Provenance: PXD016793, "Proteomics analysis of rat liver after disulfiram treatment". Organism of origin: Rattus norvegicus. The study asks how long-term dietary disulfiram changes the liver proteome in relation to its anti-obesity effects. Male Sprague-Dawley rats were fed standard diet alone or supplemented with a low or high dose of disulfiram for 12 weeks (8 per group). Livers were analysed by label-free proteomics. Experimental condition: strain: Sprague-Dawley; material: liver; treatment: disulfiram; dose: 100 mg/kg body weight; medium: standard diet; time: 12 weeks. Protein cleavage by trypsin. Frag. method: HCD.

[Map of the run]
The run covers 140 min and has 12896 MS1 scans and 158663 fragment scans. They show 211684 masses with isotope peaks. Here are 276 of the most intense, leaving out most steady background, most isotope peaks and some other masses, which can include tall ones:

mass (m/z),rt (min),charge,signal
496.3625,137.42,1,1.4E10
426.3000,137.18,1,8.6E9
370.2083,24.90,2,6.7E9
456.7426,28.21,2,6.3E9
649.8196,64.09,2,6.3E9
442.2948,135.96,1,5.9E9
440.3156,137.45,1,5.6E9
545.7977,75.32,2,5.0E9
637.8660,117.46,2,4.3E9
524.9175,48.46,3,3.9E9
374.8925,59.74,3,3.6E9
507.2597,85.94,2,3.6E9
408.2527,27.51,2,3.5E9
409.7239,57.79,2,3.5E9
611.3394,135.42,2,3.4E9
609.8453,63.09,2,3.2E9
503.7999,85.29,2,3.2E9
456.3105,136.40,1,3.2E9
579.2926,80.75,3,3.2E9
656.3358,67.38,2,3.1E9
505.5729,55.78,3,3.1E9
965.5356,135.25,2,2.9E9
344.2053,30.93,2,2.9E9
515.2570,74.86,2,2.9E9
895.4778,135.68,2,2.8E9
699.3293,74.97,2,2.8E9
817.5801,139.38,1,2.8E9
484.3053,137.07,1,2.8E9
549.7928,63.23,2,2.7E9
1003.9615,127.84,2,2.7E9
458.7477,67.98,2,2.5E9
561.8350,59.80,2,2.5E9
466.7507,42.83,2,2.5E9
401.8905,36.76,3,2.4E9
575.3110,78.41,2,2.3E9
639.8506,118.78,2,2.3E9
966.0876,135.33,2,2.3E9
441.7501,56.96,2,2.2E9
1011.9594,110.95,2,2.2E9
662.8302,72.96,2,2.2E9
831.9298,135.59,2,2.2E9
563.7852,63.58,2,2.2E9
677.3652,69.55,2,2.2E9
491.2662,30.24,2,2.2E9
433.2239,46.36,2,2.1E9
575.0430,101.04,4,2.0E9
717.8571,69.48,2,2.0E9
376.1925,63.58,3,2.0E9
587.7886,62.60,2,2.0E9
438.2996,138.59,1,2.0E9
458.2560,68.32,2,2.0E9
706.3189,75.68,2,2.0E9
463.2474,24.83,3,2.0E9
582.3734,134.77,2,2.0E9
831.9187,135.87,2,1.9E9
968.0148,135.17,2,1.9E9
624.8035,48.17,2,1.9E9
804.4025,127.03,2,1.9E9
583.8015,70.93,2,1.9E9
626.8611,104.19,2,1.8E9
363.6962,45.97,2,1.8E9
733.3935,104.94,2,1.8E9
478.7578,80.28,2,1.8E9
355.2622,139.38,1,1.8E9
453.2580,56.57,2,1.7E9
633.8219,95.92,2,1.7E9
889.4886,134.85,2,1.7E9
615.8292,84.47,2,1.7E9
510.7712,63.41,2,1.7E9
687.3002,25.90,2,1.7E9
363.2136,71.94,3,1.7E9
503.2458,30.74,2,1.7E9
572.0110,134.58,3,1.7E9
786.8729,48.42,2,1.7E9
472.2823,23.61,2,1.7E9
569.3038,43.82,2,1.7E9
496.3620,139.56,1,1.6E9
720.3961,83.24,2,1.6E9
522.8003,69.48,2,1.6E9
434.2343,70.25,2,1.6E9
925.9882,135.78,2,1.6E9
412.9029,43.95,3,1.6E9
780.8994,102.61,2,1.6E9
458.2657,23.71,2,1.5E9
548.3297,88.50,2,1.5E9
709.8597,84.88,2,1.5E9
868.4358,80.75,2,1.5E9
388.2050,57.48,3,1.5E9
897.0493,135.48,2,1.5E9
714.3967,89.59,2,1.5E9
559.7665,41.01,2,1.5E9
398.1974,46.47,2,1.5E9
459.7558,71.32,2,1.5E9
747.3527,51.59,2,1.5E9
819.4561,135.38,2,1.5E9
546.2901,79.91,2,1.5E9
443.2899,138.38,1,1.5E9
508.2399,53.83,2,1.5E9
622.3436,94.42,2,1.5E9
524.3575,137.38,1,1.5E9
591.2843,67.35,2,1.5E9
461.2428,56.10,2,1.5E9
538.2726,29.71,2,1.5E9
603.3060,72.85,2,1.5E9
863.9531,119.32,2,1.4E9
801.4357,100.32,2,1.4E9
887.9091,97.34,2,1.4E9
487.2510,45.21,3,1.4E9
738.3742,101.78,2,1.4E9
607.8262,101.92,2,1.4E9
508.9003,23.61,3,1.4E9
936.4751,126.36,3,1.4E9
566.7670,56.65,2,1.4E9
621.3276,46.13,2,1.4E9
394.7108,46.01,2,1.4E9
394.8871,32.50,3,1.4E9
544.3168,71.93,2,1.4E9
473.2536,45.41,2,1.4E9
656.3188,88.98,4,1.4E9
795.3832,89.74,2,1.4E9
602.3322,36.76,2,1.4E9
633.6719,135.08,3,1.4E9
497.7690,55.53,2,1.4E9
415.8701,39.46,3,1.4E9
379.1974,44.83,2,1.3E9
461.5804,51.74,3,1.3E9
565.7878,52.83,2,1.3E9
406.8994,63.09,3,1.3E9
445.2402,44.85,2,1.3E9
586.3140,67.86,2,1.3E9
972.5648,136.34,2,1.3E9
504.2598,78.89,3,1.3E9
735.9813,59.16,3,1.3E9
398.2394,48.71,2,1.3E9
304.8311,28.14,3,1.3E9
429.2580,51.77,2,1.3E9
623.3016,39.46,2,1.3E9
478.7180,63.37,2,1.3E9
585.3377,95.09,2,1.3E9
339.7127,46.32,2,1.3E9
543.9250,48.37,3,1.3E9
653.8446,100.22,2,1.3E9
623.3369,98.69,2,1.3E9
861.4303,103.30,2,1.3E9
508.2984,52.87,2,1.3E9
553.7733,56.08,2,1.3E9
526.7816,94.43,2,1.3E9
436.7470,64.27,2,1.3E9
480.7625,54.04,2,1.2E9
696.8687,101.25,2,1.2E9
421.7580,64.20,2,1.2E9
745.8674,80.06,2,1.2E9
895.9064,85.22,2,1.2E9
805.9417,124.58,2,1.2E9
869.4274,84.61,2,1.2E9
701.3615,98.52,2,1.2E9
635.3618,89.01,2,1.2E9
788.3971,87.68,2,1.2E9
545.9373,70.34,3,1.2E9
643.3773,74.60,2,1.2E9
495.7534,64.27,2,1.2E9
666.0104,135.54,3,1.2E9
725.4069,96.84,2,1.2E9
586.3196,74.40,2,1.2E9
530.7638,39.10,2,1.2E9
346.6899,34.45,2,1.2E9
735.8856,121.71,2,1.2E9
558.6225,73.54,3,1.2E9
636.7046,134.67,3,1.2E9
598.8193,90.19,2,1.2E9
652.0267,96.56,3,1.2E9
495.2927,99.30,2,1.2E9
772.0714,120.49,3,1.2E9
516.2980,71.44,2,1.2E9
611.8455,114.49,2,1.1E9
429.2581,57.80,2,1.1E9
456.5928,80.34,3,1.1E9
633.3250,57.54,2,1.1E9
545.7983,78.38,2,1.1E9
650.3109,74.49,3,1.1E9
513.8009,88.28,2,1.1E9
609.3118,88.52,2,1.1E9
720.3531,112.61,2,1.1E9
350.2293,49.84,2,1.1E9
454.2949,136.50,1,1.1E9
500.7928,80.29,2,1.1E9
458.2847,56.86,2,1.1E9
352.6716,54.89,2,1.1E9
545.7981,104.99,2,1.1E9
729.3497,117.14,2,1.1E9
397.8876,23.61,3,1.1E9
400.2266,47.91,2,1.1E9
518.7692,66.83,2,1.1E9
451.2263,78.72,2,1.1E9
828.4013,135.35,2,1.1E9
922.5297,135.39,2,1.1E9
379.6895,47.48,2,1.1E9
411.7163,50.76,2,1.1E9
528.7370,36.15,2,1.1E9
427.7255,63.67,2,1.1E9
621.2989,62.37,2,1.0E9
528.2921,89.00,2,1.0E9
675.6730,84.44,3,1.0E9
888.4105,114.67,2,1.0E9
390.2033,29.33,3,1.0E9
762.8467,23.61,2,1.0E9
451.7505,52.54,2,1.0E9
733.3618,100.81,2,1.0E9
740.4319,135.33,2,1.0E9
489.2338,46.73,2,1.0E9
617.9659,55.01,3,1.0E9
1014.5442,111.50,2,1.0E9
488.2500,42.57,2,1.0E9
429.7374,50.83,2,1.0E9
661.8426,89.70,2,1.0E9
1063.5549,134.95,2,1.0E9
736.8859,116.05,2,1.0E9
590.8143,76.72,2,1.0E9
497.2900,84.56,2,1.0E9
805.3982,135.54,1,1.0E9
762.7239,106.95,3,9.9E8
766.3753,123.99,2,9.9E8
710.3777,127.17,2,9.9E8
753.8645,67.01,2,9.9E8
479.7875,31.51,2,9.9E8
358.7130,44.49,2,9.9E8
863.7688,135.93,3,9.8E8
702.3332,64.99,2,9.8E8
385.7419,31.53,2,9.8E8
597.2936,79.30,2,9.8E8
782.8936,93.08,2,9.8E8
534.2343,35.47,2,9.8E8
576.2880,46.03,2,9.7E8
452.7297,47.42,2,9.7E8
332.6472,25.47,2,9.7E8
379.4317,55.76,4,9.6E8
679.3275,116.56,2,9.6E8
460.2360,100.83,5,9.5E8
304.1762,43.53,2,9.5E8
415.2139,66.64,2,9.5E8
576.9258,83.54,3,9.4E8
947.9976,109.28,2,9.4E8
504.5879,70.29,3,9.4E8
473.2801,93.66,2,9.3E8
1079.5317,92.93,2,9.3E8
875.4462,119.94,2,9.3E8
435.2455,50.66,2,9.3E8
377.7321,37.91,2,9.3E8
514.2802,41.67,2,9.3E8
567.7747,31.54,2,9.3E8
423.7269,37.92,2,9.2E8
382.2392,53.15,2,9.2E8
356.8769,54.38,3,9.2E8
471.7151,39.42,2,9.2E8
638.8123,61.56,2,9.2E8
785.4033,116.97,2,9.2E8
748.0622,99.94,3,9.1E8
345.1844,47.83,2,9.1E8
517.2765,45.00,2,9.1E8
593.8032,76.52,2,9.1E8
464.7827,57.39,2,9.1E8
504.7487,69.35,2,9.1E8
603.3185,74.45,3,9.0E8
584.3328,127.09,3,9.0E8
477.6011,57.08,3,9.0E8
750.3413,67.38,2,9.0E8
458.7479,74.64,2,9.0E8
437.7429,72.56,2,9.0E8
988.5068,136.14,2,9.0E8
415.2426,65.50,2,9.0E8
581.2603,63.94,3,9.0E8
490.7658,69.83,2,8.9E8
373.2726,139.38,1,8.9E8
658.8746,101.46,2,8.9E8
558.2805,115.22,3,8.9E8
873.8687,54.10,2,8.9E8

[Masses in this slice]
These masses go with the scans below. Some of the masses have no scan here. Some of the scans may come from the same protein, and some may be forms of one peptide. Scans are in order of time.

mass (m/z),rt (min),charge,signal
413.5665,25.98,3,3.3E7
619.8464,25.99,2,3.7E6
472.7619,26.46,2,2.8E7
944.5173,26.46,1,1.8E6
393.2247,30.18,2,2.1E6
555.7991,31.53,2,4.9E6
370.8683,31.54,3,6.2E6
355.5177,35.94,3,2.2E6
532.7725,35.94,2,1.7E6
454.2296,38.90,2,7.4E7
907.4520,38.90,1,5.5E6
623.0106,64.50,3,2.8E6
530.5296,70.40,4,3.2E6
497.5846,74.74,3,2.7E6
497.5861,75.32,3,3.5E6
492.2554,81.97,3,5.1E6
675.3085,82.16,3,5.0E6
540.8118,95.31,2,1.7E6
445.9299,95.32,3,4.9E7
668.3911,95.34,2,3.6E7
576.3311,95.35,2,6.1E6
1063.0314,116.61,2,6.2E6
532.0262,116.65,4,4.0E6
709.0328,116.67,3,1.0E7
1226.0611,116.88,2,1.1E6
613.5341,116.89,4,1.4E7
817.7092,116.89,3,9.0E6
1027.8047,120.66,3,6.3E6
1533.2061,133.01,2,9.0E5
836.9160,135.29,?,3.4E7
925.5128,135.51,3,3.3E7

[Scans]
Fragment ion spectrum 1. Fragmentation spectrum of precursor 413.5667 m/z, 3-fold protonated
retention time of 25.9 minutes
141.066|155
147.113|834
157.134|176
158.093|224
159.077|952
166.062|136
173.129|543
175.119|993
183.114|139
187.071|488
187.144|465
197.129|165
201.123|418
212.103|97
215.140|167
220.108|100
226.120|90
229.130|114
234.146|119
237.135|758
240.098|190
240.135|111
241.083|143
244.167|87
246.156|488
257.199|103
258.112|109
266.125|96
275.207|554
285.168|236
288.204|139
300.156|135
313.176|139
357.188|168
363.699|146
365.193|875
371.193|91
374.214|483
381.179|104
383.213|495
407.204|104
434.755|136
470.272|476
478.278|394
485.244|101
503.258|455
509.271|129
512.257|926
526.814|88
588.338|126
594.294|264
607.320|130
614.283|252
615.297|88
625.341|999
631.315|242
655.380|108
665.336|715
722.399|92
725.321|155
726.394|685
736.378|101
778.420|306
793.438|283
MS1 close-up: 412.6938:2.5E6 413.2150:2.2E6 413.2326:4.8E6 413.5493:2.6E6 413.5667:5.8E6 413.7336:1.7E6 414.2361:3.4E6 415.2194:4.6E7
Proposed sequence: DAIAGRPPADKK (prob. 0.99)
Assigned peaks:
147.113 y1
159.077 a2
187.071 b2
257.199 y2-H2O
275.207 y2
285.168 int(AGR)
300.156 b3
371.193 b4
381.179 int(PPAD)
434.755 y8 2+
470.272 y9 2+
509.271 int(PPADK)
526.814 y10 2+
655.380 y6
778.420 b8

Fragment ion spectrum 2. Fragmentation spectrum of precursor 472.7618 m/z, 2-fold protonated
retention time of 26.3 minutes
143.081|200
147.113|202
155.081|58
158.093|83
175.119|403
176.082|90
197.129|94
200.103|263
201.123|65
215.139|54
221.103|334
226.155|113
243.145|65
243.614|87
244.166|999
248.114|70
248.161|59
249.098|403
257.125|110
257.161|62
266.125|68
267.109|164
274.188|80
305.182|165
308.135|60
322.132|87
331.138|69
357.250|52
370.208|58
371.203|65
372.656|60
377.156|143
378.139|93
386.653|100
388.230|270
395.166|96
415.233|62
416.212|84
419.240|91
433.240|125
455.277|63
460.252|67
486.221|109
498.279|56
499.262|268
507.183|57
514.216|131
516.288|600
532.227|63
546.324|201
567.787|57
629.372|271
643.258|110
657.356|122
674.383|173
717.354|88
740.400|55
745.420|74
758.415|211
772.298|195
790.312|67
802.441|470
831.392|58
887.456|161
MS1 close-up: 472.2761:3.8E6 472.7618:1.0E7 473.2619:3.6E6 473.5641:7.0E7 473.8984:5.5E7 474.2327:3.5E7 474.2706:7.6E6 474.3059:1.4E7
Proposed sequence: AAGAQIQGTK (prob. 0.99)
Assigned peaks:
143.081 b2
147.113 y1
200.103 b3
248.161 y2
257.125 int(GAQ)
305.182 y3
370.208 int(QIQ)
415.233 y4-H2O
416.212 y4-NH3
433.240 y4
546.324 y5
657.356 y6-NH3
674.383 y6
745.420 y7
802.441 y8
Apparently also in the isolation window: EHQHEEIQNVR (3+, m/z 473.56): y1 175.119, b2 267.109, y2 274.188, y3 388.230, b3 395.166, y4 516.288, b4 532.227, y5 629.372, y6 758.415, b6 790.312, y7 887.456

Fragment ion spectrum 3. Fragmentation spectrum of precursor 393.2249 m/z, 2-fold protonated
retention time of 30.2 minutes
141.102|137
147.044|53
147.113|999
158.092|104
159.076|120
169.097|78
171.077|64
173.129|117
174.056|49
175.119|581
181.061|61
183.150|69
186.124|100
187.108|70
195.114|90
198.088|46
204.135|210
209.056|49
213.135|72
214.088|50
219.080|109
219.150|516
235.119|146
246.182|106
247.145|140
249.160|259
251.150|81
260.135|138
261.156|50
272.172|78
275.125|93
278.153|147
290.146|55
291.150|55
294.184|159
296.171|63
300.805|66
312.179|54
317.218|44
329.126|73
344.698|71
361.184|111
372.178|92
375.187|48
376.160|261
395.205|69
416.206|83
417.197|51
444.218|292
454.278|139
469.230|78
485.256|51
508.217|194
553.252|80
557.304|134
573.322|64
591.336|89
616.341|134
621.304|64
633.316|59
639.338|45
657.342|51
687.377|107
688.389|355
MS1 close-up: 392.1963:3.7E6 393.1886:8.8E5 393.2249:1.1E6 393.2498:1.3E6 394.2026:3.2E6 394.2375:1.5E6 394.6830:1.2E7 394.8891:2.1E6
Proposed sequence: PPHHLGK (prob. 0.99)
Assigned peaks:
147.113 y1
186.124 y2-H2O
187.108 y2-NH3
195.114 b2
204.135 y2
235.119 b4 2+
296.171 y5 2+
317.218 y3
344.698 y6 2+
372.178 int(PHH)
454.278 y4
469.230 b4
591.336 y5
639.338 b6
688.389 y6

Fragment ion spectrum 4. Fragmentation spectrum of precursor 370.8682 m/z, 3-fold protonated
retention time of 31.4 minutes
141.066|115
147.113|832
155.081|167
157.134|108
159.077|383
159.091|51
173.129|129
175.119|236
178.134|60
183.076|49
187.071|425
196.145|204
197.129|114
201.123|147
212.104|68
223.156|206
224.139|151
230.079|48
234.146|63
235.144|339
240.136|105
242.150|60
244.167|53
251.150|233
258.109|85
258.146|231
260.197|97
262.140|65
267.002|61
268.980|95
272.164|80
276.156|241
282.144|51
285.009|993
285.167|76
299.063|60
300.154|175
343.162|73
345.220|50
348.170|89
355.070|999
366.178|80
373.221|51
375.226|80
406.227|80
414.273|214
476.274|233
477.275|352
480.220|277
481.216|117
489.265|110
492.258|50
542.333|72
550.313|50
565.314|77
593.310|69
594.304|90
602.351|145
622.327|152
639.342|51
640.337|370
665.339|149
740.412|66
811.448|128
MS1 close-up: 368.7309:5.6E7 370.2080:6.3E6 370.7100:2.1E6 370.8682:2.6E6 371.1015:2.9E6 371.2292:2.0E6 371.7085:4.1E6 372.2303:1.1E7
Relative to scan 1, this peptide measures about 128.10 Da lighter. Recurring here: that scan's b2, b3 and y1. Shifted by that mass, divided by the ion's charge: scan 1's y9 2+ to 406.227 (y8 2+ here).
Proposed sequence: DAIAGRPPADK (prob. 0.95)
Assigned peaks:
147.113 y1
159.077 a2
187.071 b2
242.150 int(IAG)
262.140 y2
272.164 a3
282.144 b3-H2O
285.167 int(AGR)
300.154 b3
406.227 y8 2+
740.412 y7
811.448 y8

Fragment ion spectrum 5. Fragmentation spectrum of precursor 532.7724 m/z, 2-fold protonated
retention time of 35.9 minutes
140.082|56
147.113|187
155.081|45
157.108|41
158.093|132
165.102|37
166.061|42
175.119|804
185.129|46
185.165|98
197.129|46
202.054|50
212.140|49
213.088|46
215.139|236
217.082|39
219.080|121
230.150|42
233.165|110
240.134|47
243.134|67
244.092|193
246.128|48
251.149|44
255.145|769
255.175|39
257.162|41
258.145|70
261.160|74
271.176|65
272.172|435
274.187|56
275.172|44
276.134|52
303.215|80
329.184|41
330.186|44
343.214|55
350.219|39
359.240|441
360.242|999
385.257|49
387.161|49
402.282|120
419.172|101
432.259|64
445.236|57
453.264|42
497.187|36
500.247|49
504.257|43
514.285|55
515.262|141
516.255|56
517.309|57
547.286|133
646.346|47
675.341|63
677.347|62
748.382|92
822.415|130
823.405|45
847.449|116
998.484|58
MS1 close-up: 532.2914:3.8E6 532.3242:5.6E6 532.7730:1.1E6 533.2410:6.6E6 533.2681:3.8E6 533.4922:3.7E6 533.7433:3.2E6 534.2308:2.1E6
Proposed sequence: EIFQN(+0.98)EKR (prob. 0.99)
Assigned peaks:
157.108 y1-H2O
158.093 y1-NH3
175.119 y1
215.139 a2
243.134 b2
303.215 y2
432.259 y3
500.247 b4-H2O
547.286 y4
675.341 y5
822.415 y6

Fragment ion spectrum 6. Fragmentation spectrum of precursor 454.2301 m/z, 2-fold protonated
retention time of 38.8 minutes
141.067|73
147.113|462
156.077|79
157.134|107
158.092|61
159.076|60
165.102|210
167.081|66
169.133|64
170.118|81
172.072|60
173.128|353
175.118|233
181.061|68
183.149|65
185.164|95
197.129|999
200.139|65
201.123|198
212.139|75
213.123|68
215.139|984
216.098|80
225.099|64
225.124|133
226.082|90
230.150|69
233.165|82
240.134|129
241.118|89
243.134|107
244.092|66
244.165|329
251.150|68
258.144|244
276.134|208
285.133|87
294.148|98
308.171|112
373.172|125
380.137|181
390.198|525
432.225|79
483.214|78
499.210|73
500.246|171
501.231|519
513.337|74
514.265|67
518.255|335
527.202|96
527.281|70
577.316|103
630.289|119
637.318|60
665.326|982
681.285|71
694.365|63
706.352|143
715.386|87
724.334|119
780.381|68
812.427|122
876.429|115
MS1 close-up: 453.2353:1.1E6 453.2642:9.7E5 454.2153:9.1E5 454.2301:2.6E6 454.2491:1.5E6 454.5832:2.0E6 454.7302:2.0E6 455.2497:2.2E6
Proposed sequence: EIFQNEK (prob. 0.90)
Assigned peaks:
147.113 y1
215.139 a2
216.098 int(NE-CO)
225.124 b2-H2O
226.082 int(NE-H2O)
243.134 b2
244.092 int(NE)
258.144 y2-H2O
276.134 int(FQ)
373.172 y3-NH3
390.198 b3
500.246 b4-H2O
501.231 b4-NH3
518.255 b4
665.326 y5

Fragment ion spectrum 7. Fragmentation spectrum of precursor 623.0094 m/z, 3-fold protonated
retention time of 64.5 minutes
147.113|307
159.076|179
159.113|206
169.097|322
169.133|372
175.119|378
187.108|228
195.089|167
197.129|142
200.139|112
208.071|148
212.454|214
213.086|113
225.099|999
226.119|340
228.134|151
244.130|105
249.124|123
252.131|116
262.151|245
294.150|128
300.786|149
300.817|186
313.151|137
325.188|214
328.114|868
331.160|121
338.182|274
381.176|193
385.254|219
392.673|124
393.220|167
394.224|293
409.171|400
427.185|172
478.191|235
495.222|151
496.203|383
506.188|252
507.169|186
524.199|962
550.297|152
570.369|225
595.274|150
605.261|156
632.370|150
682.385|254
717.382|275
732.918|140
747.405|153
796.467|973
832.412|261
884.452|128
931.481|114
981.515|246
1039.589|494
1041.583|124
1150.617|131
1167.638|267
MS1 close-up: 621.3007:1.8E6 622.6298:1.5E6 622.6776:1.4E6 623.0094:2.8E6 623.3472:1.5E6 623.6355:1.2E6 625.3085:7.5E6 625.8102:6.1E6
Proposed sequence: no reliable match

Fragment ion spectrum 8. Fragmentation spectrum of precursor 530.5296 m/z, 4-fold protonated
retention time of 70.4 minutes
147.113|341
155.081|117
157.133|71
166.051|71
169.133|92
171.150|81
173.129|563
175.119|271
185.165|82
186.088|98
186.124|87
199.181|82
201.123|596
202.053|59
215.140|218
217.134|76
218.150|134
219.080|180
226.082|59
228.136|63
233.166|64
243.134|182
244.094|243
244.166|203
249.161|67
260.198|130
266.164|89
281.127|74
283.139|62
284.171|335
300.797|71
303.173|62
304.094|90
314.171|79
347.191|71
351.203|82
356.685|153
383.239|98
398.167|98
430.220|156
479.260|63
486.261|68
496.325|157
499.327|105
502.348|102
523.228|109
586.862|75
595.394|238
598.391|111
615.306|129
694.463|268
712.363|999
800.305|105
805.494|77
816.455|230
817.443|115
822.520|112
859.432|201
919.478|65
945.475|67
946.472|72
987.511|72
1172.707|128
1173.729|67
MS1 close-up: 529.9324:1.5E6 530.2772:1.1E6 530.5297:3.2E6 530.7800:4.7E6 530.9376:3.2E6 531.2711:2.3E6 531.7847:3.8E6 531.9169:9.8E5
Proposed sequence: GAGDAM(+15.99)ENGKPGPVQVVLVHK (prob. 0.90)
Assigned peaks:
147.113 y1
186.088 b3
244.094 int(AGD)
284.171 y2
351.203 int(PGPV)
383.239 y3
479.260 int(PGPVQ)
496.325 y4
586.862 y11 2+
595.394 y5
694.463 y6
805.494 y7-NH3
822.520 y7
987.511 y19-NH3 2+
1172.707 y11

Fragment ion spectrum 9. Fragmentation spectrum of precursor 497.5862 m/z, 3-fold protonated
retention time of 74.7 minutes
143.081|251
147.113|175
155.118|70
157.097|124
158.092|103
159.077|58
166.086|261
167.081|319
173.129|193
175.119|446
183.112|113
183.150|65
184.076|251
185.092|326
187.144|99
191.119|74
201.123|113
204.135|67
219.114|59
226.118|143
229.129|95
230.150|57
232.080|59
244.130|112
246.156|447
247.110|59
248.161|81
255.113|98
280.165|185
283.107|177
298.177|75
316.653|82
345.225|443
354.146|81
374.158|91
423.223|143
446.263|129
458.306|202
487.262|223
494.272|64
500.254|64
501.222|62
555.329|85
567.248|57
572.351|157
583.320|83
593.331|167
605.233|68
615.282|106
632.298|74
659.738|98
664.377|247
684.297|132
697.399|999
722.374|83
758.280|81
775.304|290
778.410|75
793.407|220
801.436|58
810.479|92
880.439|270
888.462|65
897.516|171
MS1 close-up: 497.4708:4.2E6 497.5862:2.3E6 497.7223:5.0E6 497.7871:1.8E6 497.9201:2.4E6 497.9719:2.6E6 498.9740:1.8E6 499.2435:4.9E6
Proposed sequence: VM(+15.99)LDQSHGLATFR (prob. 0.90)
Assigned peaks:
158.092 y1-NH3
175.119 y1
183.112 b2-CH4SO
219.114 a2
247.110 b2
494.272 y4
500.254 y9-NH3 2+
664.377 y6
801.436 y7
888.462 y8

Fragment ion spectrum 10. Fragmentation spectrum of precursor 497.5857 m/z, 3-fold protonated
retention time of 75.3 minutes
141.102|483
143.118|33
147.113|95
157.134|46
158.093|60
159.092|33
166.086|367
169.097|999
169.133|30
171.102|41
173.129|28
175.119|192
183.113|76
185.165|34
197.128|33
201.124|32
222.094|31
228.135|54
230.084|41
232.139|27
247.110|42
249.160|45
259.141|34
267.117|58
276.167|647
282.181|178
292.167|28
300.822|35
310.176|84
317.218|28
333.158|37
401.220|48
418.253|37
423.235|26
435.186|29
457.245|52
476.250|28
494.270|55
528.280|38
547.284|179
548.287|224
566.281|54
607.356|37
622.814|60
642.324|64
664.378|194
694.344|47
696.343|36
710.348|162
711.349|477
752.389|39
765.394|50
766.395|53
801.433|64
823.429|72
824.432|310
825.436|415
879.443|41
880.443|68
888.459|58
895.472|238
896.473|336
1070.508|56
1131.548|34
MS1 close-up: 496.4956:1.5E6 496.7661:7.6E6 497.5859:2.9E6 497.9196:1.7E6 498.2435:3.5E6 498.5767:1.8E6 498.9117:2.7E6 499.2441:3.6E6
The same precursor as scan 9. The peaks in common include scan 9's b2, y1, y4, y6, y7 and y8.
Proposed sequence: VM(+15.99)LDQSHGLATFR (prob. 0.90)
Assigned peaks:
158.093 y1-NH3
175.119 y1
183.113 b2-CH4SO
247.110 b2
401.220 y7 2+
423.235 y3
476.250 prec-CH4SO 3+
494.270 y4
566.281 y10 2+
607.356 y5
622.814 y11 2+
664.378 y6
696.343 y12 2+
801.433 y7
888.459 y8
1131.548 y10
Apparently also in the isolation window: MYKEEGLNAFYK (3+, m/z 498.24): y1 147.113, y2 310.176, y3 457.245, y4 528.280, y5 642.324, y9 1070.508

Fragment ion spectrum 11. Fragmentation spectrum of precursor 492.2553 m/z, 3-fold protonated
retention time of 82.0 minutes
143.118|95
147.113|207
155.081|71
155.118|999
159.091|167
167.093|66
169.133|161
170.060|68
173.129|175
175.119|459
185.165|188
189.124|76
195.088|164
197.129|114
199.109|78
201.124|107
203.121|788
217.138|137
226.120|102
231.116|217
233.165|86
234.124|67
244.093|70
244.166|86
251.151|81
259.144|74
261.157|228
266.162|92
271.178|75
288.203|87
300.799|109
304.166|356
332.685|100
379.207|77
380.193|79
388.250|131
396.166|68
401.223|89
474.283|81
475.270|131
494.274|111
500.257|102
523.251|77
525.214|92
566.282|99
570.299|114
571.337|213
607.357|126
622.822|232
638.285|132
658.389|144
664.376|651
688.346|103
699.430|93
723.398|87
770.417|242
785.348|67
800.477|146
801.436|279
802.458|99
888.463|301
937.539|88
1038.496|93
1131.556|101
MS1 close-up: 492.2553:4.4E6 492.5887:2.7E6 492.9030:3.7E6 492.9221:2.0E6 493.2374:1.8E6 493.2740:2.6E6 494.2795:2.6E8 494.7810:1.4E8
Relative to scan 10, the neutral mass is about 15.99 Da lighter. Recurring here: that scan's y5, y6, y7, y7 2+, y8, y10, y10 2+ and y11 2+. Shifted by that mass, divided by the ion's charge: scan 10's b2 to 231.116, y12 2+ to 688.346.
Proposed sequence: VMLDQSHGLATFR (prob. 0.99)
Assigned peaks:
175.119 y1
203.121 a2
231.116 b2
379.207 int(HGLA)
401.223 y7 2+
494.274 y4
500.257 y9-NH3 2+
566.282 y10 2+
607.357 y5
622.822 y11 2+
664.376 y6
688.346 y12 2+
801.436 y7
888.463 y8
1131.556 y10

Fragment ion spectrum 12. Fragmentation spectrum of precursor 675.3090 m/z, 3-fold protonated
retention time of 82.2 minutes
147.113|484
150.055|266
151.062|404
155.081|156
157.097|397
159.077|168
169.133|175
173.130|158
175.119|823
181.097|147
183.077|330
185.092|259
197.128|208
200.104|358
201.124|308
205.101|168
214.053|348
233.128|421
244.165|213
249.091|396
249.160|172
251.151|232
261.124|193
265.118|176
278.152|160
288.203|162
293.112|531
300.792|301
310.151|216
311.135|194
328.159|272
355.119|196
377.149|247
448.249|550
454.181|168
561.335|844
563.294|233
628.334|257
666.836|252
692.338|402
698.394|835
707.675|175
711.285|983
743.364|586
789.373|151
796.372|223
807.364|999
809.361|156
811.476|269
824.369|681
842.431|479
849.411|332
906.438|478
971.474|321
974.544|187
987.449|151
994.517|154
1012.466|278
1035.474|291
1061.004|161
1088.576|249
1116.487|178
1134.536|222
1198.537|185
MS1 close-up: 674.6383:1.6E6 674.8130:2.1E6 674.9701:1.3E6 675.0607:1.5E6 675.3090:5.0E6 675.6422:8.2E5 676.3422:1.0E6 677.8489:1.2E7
Proposed sequence: GHC(+57.02)VAGEIYEVDEQM(+15.99)LR via the M+2 peak (prob. 0.99)
Assigned peaks:
175.119 y1
288.203 y2
355.119 b3
454.181 b4
563.294 y4
692.338 y5
711.285 b7
743.364 y6-CH4SO
796.372 a8
807.364 y6
824.369 b8
842.431 y7-CH4SO
906.438 y7
971.474 y8-CH4SO
1035.474 y8
1116.487 b10
1134.536 y9-CH4SO
1198.537 y9

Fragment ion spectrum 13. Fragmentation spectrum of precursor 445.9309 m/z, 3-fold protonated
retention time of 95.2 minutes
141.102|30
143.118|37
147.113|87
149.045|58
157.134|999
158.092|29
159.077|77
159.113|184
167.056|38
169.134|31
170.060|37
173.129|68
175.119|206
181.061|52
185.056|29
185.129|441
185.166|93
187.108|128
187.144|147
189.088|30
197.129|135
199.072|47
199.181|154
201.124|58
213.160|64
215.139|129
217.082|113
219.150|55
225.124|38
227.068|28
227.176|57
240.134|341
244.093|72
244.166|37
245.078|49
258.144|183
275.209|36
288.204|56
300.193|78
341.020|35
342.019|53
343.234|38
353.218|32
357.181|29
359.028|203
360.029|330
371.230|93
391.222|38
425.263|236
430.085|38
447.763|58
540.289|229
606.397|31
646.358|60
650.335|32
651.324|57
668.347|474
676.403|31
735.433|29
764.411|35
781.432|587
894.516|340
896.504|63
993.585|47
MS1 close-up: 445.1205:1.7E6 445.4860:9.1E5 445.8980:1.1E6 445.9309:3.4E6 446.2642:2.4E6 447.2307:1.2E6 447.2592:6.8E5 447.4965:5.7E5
Proposed sequence: ALASVLLQDHIR (prob. 0.99)
Assigned peaks:
157.134 a2
158.092 y1-NH3
159.077 int(AS)
159.113 int(SV-CO)
175.119 y1
185.129 b2
185.166 int(VL-CO)
187.108 int(SV)
199.181 int(LL-CO)
213.160 int(VL)
227.176 int(LL)
240.134 int(ASV-H2O)
244.093 int(QD)
258.144 int(ASV)
288.204 y2
300.193 int(SVL)
371.230 int(LASV)
391.222 y6 2+
425.263 y3
447.763 y7 2+
540.289 y4
650.335 y5-H2O
651.324 y5-NH3
668.347 y5
764.411 y6-NH3
781.432 y6
894.516 y7
993.585 y8

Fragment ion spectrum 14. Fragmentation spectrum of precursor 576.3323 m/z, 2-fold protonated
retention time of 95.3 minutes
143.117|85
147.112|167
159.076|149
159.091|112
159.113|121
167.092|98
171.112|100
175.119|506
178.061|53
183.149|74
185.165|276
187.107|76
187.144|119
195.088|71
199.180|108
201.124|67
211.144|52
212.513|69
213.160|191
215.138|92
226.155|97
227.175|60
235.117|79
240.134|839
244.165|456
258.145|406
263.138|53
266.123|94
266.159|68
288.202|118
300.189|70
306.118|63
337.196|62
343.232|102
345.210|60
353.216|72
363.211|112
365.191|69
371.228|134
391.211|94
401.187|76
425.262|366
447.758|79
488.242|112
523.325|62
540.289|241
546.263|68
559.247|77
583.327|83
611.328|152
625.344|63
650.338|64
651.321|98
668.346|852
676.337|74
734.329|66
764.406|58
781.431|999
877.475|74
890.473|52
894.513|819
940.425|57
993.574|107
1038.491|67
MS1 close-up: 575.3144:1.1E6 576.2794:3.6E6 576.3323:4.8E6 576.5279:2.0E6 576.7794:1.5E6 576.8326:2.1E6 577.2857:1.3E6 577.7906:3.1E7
Compared with scan 13, this peptide measures about 184.12 Da lighter. The two peak together, so the shorter may have broken off the longer in the ion source. Shared peaks include scan 13's y2, y3, y4, y5, y6, y7, y7 2+ and y8.
Proposed sequence: ASVLLQDHIR (prob. 0.99)
Assigned peaks:
159.076 b2
159.113 int(SV-CO)
175.119 y1
185.165 int(VL-CO)
187.107 int(SV)
199.180 int(LL-CO)
213.160 int(VL)
227.175 int(LL)
240.134 b3-H2O
258.145 b3
288.202 y2
300.189 int(SVL)
343.232 a4
353.216 b4-H2O
371.228 b4
425.262 y3
447.758 y7 2+
540.289 y4
650.338 y5-H2O
651.321 y5-NH3
668.346 y5
764.406 y6-NH3
781.431 y6
894.513 y7
993.574 y8

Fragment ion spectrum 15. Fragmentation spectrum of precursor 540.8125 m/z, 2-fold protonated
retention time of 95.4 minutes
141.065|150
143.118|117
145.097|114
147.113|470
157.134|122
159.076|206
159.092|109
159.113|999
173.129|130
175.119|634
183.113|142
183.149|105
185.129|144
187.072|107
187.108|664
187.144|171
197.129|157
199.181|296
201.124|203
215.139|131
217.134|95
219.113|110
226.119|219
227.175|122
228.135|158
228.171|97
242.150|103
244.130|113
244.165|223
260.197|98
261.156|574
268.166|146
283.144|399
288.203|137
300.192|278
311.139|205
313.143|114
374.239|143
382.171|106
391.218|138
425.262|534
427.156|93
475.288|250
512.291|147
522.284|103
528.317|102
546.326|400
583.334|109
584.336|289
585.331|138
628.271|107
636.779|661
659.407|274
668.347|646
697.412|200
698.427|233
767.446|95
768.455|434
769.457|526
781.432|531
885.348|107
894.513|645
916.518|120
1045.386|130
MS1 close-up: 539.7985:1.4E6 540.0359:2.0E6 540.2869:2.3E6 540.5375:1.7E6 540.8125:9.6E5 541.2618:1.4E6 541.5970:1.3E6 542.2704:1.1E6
Relative to scan 14, the neutral mass is about 71.04 Da lighter. Shared peaks include scan 14's y1, y2, y3, y5, y6 and y7. Shifted by that mass: scan 14's b3 to 187.108 (b2 here), b4 to 300.192 (b3 here).
Proposed sequence: SVLLQDHIR (prob. 0.99)
Assigned peaks:
159.113 a2
175.119 y1
187.108 b2
288.203 y2
300.192 b3
391.218 y6 2+
425.262 y3
668.347 y5
781.432 y6
894.513 y7

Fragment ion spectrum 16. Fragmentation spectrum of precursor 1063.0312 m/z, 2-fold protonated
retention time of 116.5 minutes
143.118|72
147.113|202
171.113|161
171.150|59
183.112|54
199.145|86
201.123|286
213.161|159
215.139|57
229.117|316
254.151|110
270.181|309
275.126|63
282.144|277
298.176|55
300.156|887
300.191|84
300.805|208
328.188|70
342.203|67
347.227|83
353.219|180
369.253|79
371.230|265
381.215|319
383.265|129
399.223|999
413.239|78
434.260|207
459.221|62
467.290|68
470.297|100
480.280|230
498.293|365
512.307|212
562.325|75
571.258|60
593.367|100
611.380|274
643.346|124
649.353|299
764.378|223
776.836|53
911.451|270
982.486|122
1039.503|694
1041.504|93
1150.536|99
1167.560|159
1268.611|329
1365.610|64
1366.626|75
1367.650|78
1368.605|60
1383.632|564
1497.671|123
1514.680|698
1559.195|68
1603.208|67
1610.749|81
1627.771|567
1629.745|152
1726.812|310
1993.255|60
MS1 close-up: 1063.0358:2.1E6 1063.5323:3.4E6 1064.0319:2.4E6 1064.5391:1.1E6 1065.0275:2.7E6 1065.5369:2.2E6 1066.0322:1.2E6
Proposed sequence: EVAVVLMDTQGAFDSQSTVK (prob. 0.99)
Assigned peaks:
143.118 int(VA-CO)
147.113 y1
171.113 int(VA)
171.150 int(VV-CO)
199.145 int(VV)
201.123 a2
213.161 int(VL)
229.117 b2
270.181 int(VAV)
282.144 b3-H2O
300.156 b3
347.227 y3
369.253 int(VAVV)
371.230 a4
381.215 b4-H2O
383.265 int(AVVL)
399.223 b4
434.260 y4
470.297 a5
480.280 b5-H2O
498.293 b5
562.325 y5
593.367 b6-H2O
611.380 b6
649.353 y6
764.378 y7
911.451 y8
982.486 y9
1039.503 y10
1150.536 y11-NH3
1167.560 y11
1268.611 y12
1365.610 y13-H2O
1366.626 y13-NH3
1383.632 y13
1497.671 y14-NH3
1514.680 y14
1610.749 y15-NH3
1627.771 y15
1726.812 y16

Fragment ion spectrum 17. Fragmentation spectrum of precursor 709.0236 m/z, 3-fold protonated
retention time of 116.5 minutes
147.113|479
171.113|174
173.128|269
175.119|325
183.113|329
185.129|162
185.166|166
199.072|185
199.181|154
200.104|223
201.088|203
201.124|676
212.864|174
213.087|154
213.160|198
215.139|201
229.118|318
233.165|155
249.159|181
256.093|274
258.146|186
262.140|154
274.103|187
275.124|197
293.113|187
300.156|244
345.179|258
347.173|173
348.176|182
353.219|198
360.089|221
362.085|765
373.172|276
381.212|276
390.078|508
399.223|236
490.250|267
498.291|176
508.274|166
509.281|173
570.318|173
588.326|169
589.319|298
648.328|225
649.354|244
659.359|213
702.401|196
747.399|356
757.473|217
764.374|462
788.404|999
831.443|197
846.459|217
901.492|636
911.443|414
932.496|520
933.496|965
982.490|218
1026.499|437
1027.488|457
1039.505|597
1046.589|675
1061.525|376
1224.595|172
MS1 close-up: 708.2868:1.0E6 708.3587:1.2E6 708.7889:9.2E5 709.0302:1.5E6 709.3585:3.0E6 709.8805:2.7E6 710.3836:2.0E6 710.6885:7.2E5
Same neutral mass as scan 16, at another charge and at about the same time. Recurring here: that scan's b4, b5, y1, y6, y7, y8, y9 and y10.
Proposed sequence: EVAVVLMDTQGAFDSQSTVK (prob. 0.99)
Assigned peaks:
147.113 y1
201.124 a2
229.118 b2
300.156 b3
381.212 b4-H2O
399.223 b4
498.291 b5
649.354 y6
764.374 y7
911.443 y8
982.490 y9
1039.505 y10
Apparently also in the isolation window: DTGVISVVTSGLDR (2+, m/z 709.88): y1 175.119, b3 274.103, b4 373.172, y6 648.328, y7 747.399, y9 933.496, y10 1046.589

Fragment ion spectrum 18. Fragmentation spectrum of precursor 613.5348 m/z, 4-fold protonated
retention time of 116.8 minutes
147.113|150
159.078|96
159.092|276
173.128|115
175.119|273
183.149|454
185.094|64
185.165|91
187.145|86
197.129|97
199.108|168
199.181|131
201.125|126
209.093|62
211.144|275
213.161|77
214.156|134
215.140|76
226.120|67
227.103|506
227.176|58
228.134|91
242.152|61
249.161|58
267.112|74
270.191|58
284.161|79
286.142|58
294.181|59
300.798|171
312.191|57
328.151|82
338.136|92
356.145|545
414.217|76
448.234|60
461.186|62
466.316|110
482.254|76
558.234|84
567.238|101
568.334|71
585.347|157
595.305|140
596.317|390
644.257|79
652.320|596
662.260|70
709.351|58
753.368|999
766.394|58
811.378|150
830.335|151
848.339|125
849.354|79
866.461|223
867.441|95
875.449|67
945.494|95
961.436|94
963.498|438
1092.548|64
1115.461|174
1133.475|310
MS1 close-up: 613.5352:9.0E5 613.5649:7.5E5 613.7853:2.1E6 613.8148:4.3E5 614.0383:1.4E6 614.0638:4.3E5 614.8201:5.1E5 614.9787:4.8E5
Proposed sequence: EHGHSNWLGDPEEPLTGFSWR (prob. 0.99)
Assigned peaks:
159.078 int(TG)
159.092 immonium W
175.119 y1
183.149 int(PL-CO)
187.145 int(LT-CO)
197.129 int(LT-H2O)
199.108 int(PE-CO)
209.093 int(PE-H2O)
211.144 int(PL)
215.140 int(LT)
227.103 int(PE)
267.112 b2
286.142 int(LGD)
294.181 int(PLT-H2O)
312.191 int(PLT)
338.136 int(PEE-H2O)
356.145 int(PEE)
448.234 y3
461.186 b4
482.254 y8 2+
558.234 b10-H2O 2+
567.238 b10 2+
595.305 y4
644.257 b6-H2O
652.320 y5
662.260 b6
753.368 y6
830.335 b7-H2O
848.339 b7
866.461 y7
945.494 y8-H2O
961.436 b8
963.498 y8
1092.548 y9
1115.461 b10-H2O
1133.475 b10

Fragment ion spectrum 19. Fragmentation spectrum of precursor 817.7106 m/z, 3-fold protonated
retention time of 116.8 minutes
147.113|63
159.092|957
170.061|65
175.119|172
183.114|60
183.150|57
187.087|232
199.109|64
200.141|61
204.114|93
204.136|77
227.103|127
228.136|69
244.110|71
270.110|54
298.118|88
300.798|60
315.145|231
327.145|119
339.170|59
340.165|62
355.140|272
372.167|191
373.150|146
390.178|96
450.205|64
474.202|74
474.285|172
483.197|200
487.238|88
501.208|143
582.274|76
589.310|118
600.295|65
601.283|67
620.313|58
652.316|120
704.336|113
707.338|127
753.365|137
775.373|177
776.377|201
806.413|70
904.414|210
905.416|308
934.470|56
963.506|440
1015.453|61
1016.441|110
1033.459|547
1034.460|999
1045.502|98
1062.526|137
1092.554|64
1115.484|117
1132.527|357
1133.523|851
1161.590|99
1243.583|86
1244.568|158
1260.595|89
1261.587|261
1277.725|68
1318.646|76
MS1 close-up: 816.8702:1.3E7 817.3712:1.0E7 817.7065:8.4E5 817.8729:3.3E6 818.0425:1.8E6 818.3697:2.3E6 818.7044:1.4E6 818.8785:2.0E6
The same neutral mass as scan 18, in a different charge state and at about the same time. Recurring here: that scan's y1, y5, y6, y8 and y9.
Proposed sequence: EHGHSNWLGDPEEPLTGFSWR (prob. 0.90)
Assigned peaks:
159.092 immonium W
175.119 y1
270.110 int(GDP)
501.208 b9-NH3 2+
652.316 y5
753.365 y6
963.506 y8
1092.554 y9
1115.484 b10-H2O
1318.646 y11

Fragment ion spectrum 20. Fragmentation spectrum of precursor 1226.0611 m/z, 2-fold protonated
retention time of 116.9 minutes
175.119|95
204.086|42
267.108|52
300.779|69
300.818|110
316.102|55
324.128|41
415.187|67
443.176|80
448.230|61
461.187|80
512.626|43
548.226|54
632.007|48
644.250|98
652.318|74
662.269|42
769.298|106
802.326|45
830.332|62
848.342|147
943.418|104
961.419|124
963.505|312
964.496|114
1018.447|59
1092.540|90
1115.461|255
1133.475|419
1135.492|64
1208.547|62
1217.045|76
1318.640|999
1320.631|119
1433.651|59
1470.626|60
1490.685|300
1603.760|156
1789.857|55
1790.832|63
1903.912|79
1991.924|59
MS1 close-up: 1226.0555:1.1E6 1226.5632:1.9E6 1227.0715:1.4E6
The same neutral mass as scan 19, at another charge and at about the same time. The peaks in common include that scan's y1, y5, y8, y9 and y11.
Proposed sequence: EHGHSNWLGDPEEPLTGFSWR (prob. 0.99)
Assigned peaks:
175.119 y1
267.108 b2
324.128 b3
443.176 b4-H2O
448.230 y3
461.187 b4
548.226 b5
644.250 b6-H2O
652.318 y5
662.269 b6
830.332 b7-H2O
848.342 b7
943.418 b8-H2O
961.419 b8
963.505 y8
1018.447 b9
1092.540 y9
1115.461 b10-H2O
1133.475 b10
1217.045 prec-H2O 2+
1318.640 y11
1433.651 y12
1490.685 y13
1603.760 y14
1789.857 y15
1903.912 y16

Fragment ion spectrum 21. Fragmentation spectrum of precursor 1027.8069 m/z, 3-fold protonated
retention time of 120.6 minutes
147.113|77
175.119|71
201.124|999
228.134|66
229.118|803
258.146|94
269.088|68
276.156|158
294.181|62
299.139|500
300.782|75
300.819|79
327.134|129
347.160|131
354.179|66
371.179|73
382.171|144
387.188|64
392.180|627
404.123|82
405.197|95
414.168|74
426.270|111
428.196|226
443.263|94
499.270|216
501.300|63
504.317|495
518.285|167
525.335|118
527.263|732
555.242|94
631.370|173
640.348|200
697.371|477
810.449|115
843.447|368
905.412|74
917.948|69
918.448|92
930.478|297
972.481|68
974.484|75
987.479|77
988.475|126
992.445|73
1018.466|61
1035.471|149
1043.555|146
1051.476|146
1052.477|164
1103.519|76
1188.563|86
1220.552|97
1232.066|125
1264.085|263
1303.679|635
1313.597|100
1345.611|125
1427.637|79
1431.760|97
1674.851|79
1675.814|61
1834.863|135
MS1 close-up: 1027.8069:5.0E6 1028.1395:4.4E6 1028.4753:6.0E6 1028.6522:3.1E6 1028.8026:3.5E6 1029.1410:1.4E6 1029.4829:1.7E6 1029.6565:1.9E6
Proposed sequence: DIYYSSM(+15.99)EEIC(+57.02)GGEKPYLSPDILEEK (prob. 0.99)
Assigned peaks:
147.113 y1
201.124 a2
229.118 b2
258.146 y2-H2O
276.156 y2
299.139 int(YY-CO)
327.134 int(YY)
387.188 y3-H2O
392.180 b3
404.123 int(C(+57.02)GGE)
405.197 y3
414.168 int(YYS)
518.285 y4
555.242 b4
631.370 y5
843.447 y7
917.948 y16 2+
918.448 y16 2+ isotope
930.478 y8
974.484 y17 2+
1043.555 y9
1103.519 y19 2+
1188.563 y21-CH4SO 2+
1220.552 y21 2+
1264.085 y22 2+
1303.679 y11
1345.611 y23 2+
1431.760 y12
1674.851 y15
1834.863 y16

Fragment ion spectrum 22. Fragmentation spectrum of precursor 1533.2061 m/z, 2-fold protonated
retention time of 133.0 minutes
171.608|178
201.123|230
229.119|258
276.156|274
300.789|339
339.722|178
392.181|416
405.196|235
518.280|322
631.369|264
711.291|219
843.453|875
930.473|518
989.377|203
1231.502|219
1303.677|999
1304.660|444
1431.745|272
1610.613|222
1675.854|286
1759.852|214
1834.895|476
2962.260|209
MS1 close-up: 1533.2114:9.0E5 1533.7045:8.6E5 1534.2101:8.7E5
Against scan 21, the neutral mass is about 16.00 Da lighter. The peaks in common include that scan's y3, y4, y5, y7, y8, y11, y12 and y16.
Proposed sequence: DIYYSSMEEIC(+57.02)GGEKPYLSPDILEEK (prob. 0.90)
Assigned peaks:
201.123 a2
229.119 b2
276.156 y2
392.181 b3
405.196 y3
518.280 y4
631.369 y5
711.291 b6-H2O
843.453 y7
930.473 y8
989.377 b8
1231.502 b10
1303.677 y11
1431.745 y12
1834.895 y16

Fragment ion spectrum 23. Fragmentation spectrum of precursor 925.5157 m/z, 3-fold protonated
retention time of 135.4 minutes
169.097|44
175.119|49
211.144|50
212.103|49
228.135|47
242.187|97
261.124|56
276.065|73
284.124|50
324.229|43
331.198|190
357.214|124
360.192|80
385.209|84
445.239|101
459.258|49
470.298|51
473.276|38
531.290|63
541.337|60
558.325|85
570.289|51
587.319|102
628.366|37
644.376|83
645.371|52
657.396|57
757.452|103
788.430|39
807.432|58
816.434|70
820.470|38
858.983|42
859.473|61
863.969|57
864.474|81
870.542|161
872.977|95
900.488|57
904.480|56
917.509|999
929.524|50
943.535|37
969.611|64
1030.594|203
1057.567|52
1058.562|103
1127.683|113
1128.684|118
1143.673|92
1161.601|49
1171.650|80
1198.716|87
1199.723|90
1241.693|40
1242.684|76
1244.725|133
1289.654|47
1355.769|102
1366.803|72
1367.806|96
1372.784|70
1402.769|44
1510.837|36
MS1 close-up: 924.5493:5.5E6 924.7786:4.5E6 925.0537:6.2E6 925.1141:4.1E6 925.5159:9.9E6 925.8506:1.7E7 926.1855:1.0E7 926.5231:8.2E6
Proposed sequence: LKDIASEFKEQLQTLIPYVLNPSK (prob. 0.99)
Assigned peaks:
211.144 int(IP)
212.103 int(NP)
228.135 int(LN)
242.187 b2
261.124 int(PY)
324.229 int(LIP)
331.198 y3
357.214 b3
360.192 int(PYV)
445.239 y4
459.258 y8 2+
470.298 b4
473.276 int(IPYV)
541.337 b5
558.325 y5
587.319 int(PYVLN)
628.366 b6
657.396 y6
807.432 b14-H2O 2+
816.434 b14 2+
863.969 b15-H2O 2+
864.474 b15-NH3 2+
872.977 b15 2+
900.488 y8-NH3
904.480 b8
917.509 y8
929.524 b16 2+
1030.594 y9
1143.673 y10
1161.601 b10
1244.725 y11
1355.769 y12-NH3
1372.784 y12
1402.769 b12
Apparently also in the isolation window: DC(+57.02)VGSEVENAC(+57.02)ANPAAGTVILLENLR (3+, m/z 924.78): y1 175.119, b2 276.065, y4 531.290, y5 644.376, y6 757.452, y7 870.542, y8 969.611, y10 1127.683, y11 1198.716, y13 1366.803

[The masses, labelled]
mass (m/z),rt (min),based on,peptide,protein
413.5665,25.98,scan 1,DAIAGRPPADKK,Atl3
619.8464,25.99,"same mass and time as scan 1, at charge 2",DAIAGRPPADKK,Atl3
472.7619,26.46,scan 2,AAGAQIQGTK,Nnt
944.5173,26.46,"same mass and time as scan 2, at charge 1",AAGAQIQGTK,Nnt
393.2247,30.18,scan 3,PPHHLGK,NADH dehydrogenase [ubiquinone] iron-sulfur protein 5 (A6IS32)
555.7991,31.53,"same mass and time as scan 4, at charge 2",DAIAGRPPADK,Atl3
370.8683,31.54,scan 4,DAIAGRPPADK,Atl3
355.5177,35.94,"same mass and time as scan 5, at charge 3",EIFQN(+0.98)EKR,Nnt
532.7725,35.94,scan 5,EIFQN(+0.98)EKR,Nnt
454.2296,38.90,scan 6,EIFQNEK,Nnt
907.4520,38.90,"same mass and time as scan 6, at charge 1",EIFQNEK,Nnt
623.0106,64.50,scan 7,unknown,-
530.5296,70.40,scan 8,GAGDAM(+15.99)ENGKPGPVQVVLVHK,Atl3
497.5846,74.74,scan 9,VM(+15.99)LDQSHGLATFR,Ggact
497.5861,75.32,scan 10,VM(+15.99)LDQSHGLATFR,Ggact
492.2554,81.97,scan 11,VMLDQSHGLATFR,Ggact
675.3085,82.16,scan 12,GHC(+57.02)VAGEIYEVDEQM(+15.99)LR via the M+2 peak,Ggact
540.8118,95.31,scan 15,SVLLQDHIR,Atl3
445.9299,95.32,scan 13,ALASVLLQDHIR,Atl3
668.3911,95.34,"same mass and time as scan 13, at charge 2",ALASVLLQDHIR,Atl3
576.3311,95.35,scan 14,ASVLLQDHIR,Atl3
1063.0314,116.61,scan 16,EVAVVLMDTQGAFDSQSTVK,Atl3
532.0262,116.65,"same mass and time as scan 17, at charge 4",EVAVVLMDTQGAFDSQSTVK,Atl3
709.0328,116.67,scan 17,EVAVVLMDTQGAFDSQSTVK,Atl3
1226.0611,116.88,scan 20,EHGHSNWLGDPEEPLTGFSWR,Atl3
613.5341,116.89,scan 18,EHGHSNWLGDPEEPLTGFSWR,Atl3
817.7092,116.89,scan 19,EHGHSNWLGDPEEPLTGFSWR,Atl3
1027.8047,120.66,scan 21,DIYYSSM(+15.99)EEIC(+57.02)GGEKPYLSPDILEEK,Atl3
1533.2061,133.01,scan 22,DIYYSSMEEIC(+57.02)GGEKPYLSPDILEEK,Atl3
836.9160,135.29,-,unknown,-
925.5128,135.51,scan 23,LKDIASEFKEQLQTLIPYVLNPSK,a variant or close relative of Atl3

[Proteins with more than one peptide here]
- Scans 1, 4, 8, 13, 14, 15, 16, 17, 18, 19, 20, 21, 22 and 23: 10 peptides of Atlastin-3 (Atl3, Q0ZHH6) or of its close relatives.
- Scans 2, 5 and 6: 3 peptides of proton-translocating NAD(P)(+) transhydrogenase (Nnt, A0A8I6A0P0). These scans cover residues 119-126 and 163-172 of its 1141 residues.
- Scans 9, 10, 11 and 12: 2 peptides of Gamma-glutamylaminecyclotransferase (Ggact, Q4KM86). These scans cover residues 19-31 and 60-76 of its 149 residues.